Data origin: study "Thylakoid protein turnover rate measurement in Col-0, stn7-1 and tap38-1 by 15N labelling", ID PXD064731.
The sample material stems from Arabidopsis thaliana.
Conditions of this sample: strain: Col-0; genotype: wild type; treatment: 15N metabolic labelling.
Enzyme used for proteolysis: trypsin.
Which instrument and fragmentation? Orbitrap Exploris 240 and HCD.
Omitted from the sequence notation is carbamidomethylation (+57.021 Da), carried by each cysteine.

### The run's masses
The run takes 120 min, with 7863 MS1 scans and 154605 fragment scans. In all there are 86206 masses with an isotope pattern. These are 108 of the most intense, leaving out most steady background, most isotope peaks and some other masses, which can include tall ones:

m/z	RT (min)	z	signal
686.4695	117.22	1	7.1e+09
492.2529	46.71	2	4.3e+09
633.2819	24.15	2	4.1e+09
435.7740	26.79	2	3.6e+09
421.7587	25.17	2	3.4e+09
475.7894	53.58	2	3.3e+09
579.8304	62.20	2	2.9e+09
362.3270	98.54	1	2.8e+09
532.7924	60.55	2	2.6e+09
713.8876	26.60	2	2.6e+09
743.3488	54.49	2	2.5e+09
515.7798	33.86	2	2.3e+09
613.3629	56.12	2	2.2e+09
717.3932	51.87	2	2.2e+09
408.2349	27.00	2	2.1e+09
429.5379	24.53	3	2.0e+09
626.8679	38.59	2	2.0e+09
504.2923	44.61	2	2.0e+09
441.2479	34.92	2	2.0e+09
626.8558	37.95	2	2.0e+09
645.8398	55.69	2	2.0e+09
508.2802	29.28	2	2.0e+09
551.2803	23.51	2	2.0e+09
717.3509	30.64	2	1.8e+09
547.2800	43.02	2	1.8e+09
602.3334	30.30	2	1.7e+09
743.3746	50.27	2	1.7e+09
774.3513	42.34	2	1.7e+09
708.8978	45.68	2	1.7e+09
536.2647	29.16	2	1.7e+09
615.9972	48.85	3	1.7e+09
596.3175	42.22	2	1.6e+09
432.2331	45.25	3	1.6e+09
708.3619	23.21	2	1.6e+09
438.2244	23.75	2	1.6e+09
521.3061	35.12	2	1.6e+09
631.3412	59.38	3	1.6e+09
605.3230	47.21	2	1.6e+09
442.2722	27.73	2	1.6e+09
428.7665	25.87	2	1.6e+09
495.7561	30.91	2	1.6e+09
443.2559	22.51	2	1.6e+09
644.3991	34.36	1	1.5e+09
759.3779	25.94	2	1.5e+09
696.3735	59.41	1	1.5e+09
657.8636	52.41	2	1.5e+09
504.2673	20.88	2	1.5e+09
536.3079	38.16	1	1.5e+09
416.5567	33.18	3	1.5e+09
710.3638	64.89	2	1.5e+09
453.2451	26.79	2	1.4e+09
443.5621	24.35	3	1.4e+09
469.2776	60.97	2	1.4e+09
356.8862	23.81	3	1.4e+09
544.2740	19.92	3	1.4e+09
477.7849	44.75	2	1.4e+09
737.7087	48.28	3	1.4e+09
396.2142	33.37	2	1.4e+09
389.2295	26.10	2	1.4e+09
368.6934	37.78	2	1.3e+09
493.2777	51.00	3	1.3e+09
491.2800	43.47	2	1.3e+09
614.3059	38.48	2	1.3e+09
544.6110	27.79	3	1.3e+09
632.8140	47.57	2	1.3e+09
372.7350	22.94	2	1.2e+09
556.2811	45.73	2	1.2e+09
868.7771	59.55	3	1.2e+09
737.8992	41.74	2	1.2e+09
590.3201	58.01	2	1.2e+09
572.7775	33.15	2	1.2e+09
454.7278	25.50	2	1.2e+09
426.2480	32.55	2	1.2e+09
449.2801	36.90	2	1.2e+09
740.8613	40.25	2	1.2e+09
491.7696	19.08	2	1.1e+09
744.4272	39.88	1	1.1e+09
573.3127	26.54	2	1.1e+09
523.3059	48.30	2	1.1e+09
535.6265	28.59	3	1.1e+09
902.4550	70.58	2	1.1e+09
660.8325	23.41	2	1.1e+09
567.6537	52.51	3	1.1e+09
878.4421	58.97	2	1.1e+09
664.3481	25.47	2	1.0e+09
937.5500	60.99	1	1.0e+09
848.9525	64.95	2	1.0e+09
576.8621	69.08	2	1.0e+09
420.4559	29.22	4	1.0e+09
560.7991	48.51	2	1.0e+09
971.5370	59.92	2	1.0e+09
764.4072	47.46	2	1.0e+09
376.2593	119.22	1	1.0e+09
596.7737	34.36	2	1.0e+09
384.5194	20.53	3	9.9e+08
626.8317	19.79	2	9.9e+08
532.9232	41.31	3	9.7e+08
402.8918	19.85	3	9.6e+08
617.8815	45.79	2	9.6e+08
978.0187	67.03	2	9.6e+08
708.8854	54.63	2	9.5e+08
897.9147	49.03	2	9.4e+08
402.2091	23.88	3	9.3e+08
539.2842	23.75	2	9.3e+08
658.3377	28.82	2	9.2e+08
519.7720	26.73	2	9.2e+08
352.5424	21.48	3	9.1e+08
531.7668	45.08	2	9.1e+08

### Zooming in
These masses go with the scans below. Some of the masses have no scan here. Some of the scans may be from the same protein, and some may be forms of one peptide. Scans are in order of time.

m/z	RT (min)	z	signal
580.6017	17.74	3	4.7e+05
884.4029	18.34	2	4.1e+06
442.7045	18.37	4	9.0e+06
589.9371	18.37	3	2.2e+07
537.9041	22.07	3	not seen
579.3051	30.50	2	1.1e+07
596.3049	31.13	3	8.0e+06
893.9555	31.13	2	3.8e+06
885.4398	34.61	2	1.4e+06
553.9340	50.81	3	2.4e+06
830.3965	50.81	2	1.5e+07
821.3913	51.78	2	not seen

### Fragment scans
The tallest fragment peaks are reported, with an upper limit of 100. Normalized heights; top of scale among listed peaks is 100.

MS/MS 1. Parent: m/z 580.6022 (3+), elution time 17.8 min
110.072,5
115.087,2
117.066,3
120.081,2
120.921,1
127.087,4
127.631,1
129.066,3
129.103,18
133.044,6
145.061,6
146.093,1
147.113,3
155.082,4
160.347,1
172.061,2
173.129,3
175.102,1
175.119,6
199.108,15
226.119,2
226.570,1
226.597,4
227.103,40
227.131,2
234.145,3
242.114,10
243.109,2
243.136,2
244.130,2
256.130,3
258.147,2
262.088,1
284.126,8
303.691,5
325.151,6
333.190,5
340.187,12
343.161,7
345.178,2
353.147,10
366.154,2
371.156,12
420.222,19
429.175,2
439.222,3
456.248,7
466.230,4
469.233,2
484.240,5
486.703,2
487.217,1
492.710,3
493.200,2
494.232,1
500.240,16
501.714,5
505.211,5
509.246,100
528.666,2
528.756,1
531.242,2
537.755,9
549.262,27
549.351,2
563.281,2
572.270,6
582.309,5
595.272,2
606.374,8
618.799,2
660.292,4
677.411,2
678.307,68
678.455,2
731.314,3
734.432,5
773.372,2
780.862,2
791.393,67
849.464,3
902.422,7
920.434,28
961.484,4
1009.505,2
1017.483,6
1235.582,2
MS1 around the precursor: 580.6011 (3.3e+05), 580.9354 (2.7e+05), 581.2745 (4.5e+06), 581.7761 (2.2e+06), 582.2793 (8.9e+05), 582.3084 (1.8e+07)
Proposed sequence: KDTCPECDGAGFVRK
Probability: 90%
Competing matches: none in contention
Source protein: Transmembrane protein (AN1_LOCUS21006, A0A654FXJ4)
Ion assignments:
mz,ion
227.10,b2-NH3
129.10,y1-H2O
606.37,y5
133.04,C(cam) immonium
734.43,y7
303.69,y5^2
505.21,b4
147.11,y1
731.31,b6
849.46,y8
677.41,y6
244.13,b2
120.08,F immonium
366.15,b6^2
226.12,b2-H2O
1009.51,y9
1235.58,y11
549.35,y4
345.18,b3
Likely co-fragmented peptide: SGPELEESGTR, 2+, precursor 581.28. Ions: b2 145.06, y1 175.12, b3 242.11, y3 333.19, b4 371.16, y4 420.22, b5 484.24, y5 549.26, y6 678.31, y7 791.39, y8 920.43, y9 1017.48

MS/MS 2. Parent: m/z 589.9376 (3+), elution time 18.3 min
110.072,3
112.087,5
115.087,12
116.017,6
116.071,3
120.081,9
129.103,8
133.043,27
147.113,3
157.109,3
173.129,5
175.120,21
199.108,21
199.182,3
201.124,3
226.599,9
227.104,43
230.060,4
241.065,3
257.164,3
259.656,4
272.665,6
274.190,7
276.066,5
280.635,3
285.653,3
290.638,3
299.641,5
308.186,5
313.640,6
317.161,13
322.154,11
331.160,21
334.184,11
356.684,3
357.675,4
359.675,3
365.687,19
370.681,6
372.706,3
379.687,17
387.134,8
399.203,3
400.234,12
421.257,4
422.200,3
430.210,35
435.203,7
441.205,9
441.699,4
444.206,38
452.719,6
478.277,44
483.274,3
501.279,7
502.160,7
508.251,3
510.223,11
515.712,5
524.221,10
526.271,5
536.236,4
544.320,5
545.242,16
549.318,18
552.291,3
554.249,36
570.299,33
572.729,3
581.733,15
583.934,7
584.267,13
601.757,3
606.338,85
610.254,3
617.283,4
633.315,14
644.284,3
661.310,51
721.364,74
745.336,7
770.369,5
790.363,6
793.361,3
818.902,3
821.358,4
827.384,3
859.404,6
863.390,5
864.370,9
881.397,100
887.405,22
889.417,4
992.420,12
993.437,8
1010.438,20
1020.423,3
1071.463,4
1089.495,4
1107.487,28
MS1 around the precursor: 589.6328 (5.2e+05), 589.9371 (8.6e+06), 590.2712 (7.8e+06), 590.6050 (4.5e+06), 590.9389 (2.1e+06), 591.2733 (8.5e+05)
Proposed sequence: RKDTCPECDGAGFVR
Probability: 99%
Competing matches: none in contention
Source protein: Transmembrane protein (AN1_LOCUS21006, A0A654FXJ4)
Ion assignments:
mz,ion
881.40,y8
606.34,y6
721.36,y7
661.31,b5
478.28,y4
227.10,int. PE
444.21,b7^2
554.25,y10^2
1107.49,y10
133.04,C(cam) immonium
887.41,b7
331.16,b5^2
175.12,y1
199.11,int. PE-CO
1010.44,y9
549.32,y5
379.69,b6^2
545.24,y10-H2O^2
581.73,b9^2
633.32,a5
584.27,precursor-NH3^3
992.42,y9-H2O
400.23,b3
322.15,b5-H2O^2
524.22,b8^2
441.21,y8^2
120.08,F immonium
864.37,y8-NH3
387.13,int. CPE
583.93,precursor-H2O^3
435.20,b7-H2O^2
274.19,y2
501.28,b4
502.16,int. PECD
370.68,b6-H2O^2
515.71,b8-NH3^2
276.07,int. CD
863.39,y8-H2O
112.09,R-NH3 immonium
421.26,y3
1089.50,y10-H2O
257.16,y2-NH3
644.28,b5-NH3
610.25,b10^2
483.27,b4-H2O
157.11,y1-H2O
572.73,b9-H2O^2

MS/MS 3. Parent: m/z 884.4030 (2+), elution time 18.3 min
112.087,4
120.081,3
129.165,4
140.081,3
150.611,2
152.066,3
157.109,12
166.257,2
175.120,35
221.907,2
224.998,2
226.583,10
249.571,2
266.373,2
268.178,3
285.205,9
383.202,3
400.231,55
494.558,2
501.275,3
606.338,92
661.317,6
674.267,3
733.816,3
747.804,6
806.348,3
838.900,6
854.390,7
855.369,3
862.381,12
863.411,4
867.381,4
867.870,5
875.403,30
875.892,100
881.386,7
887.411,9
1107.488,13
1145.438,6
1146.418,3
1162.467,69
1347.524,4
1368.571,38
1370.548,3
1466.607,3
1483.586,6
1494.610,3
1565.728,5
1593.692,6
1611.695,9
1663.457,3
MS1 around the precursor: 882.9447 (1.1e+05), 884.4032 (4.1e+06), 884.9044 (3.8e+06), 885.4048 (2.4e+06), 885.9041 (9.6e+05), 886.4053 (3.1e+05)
Same neutral mass as scan 2, in a different charge state and at about the same time. Recurring here: that scan's b3, b4, b5, b7, y1, y6, y8 and y10.
Proposed sequence: RKDTCPECDGAGFVR
Probability: 99%
Competing matches: none in contention
Source protein: Transmembrane protein (AN1_LOCUS21006, A0A654FXJ4)
Ion assignments:
mz,ion
875.89,precursor-NH3^2
606.34,y6
1162.47,b9
400.23,b3
1368.57,y12
175.12,y1
875.40,precursor-H2O^2
1107.49,y10
157.11,y1-H2O
1611.70,y14
285.21,b2
887.41,b7
881.39,y8
1145.44,b9-NH3
1483.59,y13
1593.69,b14
661.32,b5
747.80,b13^2
112.09,R-NH3 immonium
1347.52,b12
501.28,b4
806.35,y14^2
120.08,F immonium
674.27,b12^2
268.18,b2-NH3
383.20,b3-NH3
1494.61,b13

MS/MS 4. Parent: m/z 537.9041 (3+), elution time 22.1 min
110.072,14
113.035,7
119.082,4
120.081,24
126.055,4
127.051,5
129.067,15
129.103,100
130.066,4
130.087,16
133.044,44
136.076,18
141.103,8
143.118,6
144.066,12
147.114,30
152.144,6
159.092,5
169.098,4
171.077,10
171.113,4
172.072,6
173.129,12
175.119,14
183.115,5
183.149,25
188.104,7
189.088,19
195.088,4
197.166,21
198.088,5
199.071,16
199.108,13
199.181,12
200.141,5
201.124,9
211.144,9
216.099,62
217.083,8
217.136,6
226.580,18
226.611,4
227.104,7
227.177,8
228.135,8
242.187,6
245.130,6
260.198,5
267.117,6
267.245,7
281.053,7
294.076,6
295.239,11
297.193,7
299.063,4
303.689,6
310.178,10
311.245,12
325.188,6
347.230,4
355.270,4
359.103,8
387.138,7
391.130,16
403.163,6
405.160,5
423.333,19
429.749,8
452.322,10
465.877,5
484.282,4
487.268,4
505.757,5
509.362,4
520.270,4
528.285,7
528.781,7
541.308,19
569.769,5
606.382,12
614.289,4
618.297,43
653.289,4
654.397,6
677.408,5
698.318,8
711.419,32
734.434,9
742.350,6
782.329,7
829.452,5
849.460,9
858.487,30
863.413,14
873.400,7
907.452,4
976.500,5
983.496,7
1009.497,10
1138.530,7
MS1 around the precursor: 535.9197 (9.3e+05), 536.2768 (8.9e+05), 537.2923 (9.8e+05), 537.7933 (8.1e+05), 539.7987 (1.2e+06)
Against scan 1, this peptide measures about 128.09 Da lighter. Recurring here: scan 1's y1, y5, y5^2, y6, y7, y8 and y9. Shifted by that mass: that scan's b3 to 217.08 (b2 here).
Proposed sequence: DTCPECDGAGFVRK
Probability: 99%
Competing matches: none in contention
Source protein: Transmembrane protein (AN1_LOCUS21006, A0A654FXJ4)
Ion assignments:
mz,ion
129.10,y1-H2O
133.04,C(cam) immonium
618.30,y11^2
147.11,y1
120.08,F immonium
189.09,a2
130.09,y1-NH3
199.07,b2-H2O
606.38,y5
1009.50,y9
734.43,y7
849.46,y8
698.32,y12^2
359.10,b3-H2O
217.08,b2
1138.53,y10
303.69,y5^2
569.77,y10^2
465.88,y12^3
677.41,y6

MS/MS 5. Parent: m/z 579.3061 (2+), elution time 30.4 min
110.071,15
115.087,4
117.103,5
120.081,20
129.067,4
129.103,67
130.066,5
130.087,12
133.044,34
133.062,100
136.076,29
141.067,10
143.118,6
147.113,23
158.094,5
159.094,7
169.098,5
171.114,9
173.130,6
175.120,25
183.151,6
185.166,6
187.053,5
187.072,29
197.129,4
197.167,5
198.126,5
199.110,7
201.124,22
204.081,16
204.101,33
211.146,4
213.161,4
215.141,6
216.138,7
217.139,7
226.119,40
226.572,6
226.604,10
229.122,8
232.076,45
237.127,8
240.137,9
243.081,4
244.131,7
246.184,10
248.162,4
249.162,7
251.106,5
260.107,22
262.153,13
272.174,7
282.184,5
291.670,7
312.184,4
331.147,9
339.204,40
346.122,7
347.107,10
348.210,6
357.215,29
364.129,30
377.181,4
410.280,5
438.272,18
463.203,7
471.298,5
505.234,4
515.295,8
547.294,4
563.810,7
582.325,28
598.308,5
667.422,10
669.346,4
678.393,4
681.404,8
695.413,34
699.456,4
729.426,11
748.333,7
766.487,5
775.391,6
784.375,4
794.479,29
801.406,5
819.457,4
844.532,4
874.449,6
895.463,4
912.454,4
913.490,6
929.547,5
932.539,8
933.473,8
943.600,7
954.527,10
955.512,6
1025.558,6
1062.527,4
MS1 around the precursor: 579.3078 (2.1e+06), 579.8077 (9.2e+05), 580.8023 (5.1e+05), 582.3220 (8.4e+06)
Proposed sequence: KDLPQIVCAN
Probability: 99%
Competing matches: none in contention
Source protein: Transmembrane protein (AN1_LOCUS21006, A0A654FXJ4)
Ion assignments:
mz,ion
133.06,y1
339.20,b3-H2O
226.12,b2-H2O
695.41,b6
133.04,C(cam) immonium
204.10,y2
364.13,y3
794.48,b7
357.22,b3
187.07,y2-NH3
582.33,b5
438.27,int. PQIV
954.53,b8
347.11,y3-NH3
667.42,a6
331.15,int. VCA
216.14,a2
244.13,b2
346.12,y3-H2O
291.67,b5^2
463.20,y4
1025.56,b9
348.21,b6^2
801.41,y7
598.31,int. PQIVC
766.49,a7
678.39,b6-NH3
669.35,int. PQIVCA
784.38,y7-NH3

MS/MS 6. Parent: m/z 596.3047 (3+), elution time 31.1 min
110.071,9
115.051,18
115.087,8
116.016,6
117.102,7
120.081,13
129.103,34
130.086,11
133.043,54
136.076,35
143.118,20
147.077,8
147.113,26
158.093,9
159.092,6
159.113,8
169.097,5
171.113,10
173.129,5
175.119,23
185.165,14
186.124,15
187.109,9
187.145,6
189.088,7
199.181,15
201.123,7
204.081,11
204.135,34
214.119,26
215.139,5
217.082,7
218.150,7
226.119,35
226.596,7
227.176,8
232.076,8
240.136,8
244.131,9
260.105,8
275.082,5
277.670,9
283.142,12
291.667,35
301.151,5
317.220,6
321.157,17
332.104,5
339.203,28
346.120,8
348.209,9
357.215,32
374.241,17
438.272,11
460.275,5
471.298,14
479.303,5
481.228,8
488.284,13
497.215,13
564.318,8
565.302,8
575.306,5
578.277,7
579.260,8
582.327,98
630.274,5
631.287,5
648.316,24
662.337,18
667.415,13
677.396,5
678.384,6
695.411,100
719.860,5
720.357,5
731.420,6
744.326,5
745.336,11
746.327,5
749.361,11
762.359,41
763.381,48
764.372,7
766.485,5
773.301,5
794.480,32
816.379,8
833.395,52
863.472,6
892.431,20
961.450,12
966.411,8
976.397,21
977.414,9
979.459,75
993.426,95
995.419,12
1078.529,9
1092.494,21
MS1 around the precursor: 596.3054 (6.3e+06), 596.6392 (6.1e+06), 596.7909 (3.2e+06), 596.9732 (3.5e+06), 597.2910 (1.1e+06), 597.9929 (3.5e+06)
Relative to scan 5, this peptide measures about 629.29 Da heavier. The peaks in common include that scan's b2, b3, b5, b5^2, b6, b6^2 and b7. Shifted by that mass: scan 5's y1 to 762.36 (y7 here), y2 to 833.40 (y8 here), y3 to 993.43 (y9 here), y4 to 1092.49 (y10 here).
Proposed sequence: KDLPQIVCANCNGLGK
Probability: 99%
Competing matches: none in contention
Source protein: Transmembrane protein (AN1_LOCUS21006, A0A654FXJ4)
Ion assignments:
mz,ion
695.41,b6
582.33,b5
993.43,y9
133.04,C(cam) immonium
833.40,y8
762.36,y7
226.12,b2-H2O
291.67,b5^2
129.10,y1-H2O
204.14,y2
794.48,b7
357.22,b3
339.20,b3-H2O
147.11,y1
648.32,y6
976.40,y9-NH3
1092.49,y10
143.12,int. GL-CO
374.24,y4
186.12,y2-H2O
667.42,a6
497.22,y9^2
488.28,y5
204.08,int. CA-CO
438.27,int. PQIV
745.34,y7-NH3
130.09,y1-NH3
171.11,int. GL
187.11,y2-NH3
244.13,b2
348.21,b6^2
565.30,b5-NH3
564.32,b5-H2O
260.11,int. VC
232.08,int. CA
346.12,int. CAN
159.11,y3^2
317.22,y3
678.38,b6-NH3
677.40,b6-H2O
766.49,a7
631.29,y6-NH3
275.08,int. NC
332.10,int. CNG

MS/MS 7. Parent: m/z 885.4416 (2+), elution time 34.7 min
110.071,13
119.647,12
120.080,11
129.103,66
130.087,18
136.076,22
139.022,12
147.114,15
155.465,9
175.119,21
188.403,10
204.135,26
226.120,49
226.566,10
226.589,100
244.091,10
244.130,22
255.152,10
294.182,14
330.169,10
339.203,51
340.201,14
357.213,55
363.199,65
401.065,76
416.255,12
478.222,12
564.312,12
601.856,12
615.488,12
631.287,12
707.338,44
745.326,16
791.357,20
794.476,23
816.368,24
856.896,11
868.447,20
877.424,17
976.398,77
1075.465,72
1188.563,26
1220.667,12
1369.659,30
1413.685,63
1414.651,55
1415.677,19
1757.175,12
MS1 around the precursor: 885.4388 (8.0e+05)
Relative to scan 6, the neutral mass is about 17.02 Da lighter. Shared peaks include scan 6's b2, b3, b7, y1 and y2. Moved by the same mass: scan 6's y6 to 631.29, y7 to 745.33, y8 to 816.37, y9 to 976.40, y10 to 1075.47.
Proposed sequence: KDLPQIVCANCN[Ammonia-loss]GLGK
Probability: 65%
Competing matches: KDLPQIVCAN[Ammonia-loss]CNGLGK [10%]
These differ only in where the modification sits.
Source protein: Transmembrane protein (AN1_LOCUS21006, A0A654FXJ4), if the peptide is right
Ion assignments, taking the likeliest candidate:
mz,ion
976.40,y9
1075.47,y10
129.10,y1-H2O
1413.69,y13
357.21,b3
339.20,b3-H2O
226.12,b2-H2O
707.34,y13^2
1188.56,y11
204.14,y2
816.37,y8
794.48,b7
244.13,b2
130.09,y1-NH3
745.33,y7
147.11,y1
631.29,y6
564.31,b5-H2O

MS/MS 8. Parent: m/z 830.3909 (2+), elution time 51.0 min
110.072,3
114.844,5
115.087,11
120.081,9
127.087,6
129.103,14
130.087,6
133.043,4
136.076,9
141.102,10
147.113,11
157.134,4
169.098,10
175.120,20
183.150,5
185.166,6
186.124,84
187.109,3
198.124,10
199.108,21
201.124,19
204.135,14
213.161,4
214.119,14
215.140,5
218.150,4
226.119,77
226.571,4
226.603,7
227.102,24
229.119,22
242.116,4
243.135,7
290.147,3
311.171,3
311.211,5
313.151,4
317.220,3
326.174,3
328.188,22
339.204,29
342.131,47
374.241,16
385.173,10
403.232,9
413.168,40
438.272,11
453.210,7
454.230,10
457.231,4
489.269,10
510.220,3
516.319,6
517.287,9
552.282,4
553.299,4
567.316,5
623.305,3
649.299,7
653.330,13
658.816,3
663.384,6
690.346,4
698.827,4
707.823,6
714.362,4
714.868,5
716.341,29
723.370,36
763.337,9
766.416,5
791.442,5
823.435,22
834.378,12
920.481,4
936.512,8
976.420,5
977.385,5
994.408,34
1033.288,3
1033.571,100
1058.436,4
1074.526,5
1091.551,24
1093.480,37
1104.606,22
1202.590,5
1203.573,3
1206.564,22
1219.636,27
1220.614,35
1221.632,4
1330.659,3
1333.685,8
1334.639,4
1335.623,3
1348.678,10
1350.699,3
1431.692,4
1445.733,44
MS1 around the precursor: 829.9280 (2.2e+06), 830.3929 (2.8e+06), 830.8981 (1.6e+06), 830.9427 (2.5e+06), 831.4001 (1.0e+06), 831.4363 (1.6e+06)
Relative to scan 6, this peptide measures about 127.13 Da lighter. The peaks in common include that scan's y1, y2, y3 and y4.
Proposed sequence: DLPQIVCANCN[Deamidated]GLGK
Probability: 99%
Competing matches: none in contention
Source protein: Transmembrane protein (AN1_LOCUS21006, A0A654FXJ4)
Ion assignments:
mz,ion
186.12,y2-H2O
1093.48,y10
994.41,y9
716.34,y13^2
339.20,int. LPQ
229.12,b2
1206.56,y11
201.12,a2
374.24,y4
204.14,y2
129.10,y1-H2O
834.38,y8
147.11,y1
438.27,int. PQIV
454.23,b4
489.27,y5
763.34,y7
649.30,y6
707.82,y13-NH3^2
130.09,y1-NH3
977.39,y9-NH3
567.32,b5
1431.69,y13
133.04,C(cam) immonium
187.11,y2-NH3
326.17,b3
317.22,y3

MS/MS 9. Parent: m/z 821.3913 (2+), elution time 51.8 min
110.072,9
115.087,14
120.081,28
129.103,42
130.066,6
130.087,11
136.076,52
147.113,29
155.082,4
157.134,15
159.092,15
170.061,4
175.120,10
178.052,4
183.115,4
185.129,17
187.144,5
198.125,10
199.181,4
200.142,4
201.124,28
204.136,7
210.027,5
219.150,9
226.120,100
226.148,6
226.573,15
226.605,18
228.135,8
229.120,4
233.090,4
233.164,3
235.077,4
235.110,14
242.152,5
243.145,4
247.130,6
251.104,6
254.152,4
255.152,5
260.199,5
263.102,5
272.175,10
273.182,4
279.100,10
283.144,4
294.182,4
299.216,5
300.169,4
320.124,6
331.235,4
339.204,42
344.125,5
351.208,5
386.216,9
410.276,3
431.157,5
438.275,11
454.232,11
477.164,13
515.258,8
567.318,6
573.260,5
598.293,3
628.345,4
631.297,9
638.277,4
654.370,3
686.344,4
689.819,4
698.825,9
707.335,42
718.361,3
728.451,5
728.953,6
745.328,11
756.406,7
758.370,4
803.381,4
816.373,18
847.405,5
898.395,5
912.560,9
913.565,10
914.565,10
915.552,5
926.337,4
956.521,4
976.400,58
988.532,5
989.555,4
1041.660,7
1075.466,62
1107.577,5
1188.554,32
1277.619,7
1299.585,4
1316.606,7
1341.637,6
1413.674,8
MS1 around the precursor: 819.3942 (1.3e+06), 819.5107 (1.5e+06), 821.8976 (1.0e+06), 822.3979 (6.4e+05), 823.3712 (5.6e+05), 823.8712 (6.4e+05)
Relative to scan 8, this peptide measures about 18.00 Da lighter. The peaks in common include scan 8's b2, b4, b5, y1 and y2. Shifted by that mass: scan 8's y6 to 631.30, y7 to 745.33, y8 to 816.37, y9 to 976.40, y10 to 1075.47.
Proposed sequence: DLPQIVCANCN[Ammonia-loss]GLGK
Probability: 55%
Competing matches: DLPQIVCAN[Ammonia-loss]CNGLGK [15%]
These differ only in where the modification sits.
Source protein: Transmembrane protein (AN1_LOCUS21006, A0A654FXJ4), if the peptide is right
Ion assignments, taking the likeliest candidate:
mz,ion
1075.47,y10
976.40,y9
129.10,y1-H2O
339.20,int. LPQ
707.34,y13^2
1188.55,y11
147.11,y1
201.12,a2
816.37,y8
130.09,y1-NH3
454.23,b4
745.33,y7
438.28,int. PQIV
698.83,y13-NH3^2
631.30,y6
1413.67,y13
228.14,int. GLG
1316.61,y12
204.14,y2
567.32,b5
1299.59,y12-NH3
229.12,b2

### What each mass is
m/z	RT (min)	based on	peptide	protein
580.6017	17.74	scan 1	KDTCPECDGAGFVRK	Transmembrane protein (A0A654FXJ4)
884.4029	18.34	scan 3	RKDTCPECDGAGFVR	Transmembrane protein (A0A654FXJ4)
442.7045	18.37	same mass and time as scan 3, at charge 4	RKDTCPECDGAGFVR	Transmembrane protein (A0A654FXJ4)
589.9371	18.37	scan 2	RKDTCPECDGAGFVR	Transmembrane protein (A0A654FXJ4)
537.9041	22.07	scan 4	DTCPECDGAGFVRK	Transmembrane protein (A0A654FXJ4)
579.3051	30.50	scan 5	KDLPQIVCAN	Transmembrane protein (A0A654FXJ4)
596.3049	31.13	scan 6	KDLPQIVCANCNGLGK	Transmembrane protein (A0A654FXJ4)
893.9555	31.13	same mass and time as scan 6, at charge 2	KDLPQIVCANCNGLGK	Transmembrane protein (A0A654FXJ4)
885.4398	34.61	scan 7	KDLPQIVCANCN[Ammonia-loss]GLGK (uncertain)	Transmembrane protein (A0A654FXJ4), if the peptide is right
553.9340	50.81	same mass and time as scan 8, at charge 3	DLPQIVCANCN[Deamidated]GLGK	Transmembrane protein (A0A654FXJ4)
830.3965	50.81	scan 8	DLPQIVCANCN[Deamidated]GLGK	Transmembrane protein (A0A654FXJ4)
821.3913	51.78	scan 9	DLPQIVCANCN[Ammonia-loss]GLGK (uncertain)	Transmembrane protein (A0A654FXJ4), if the peptide is right

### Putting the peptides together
- Scans 1, 2, 3, 4, 5, 6 and 8: 6 peptides of Transmembrane protein (AN1_LOCUS21006, A0A654FXJ4). These scans cover residues 80-95 and 107-122 of its 129 residues. Scans 7 and 9 may belong here too.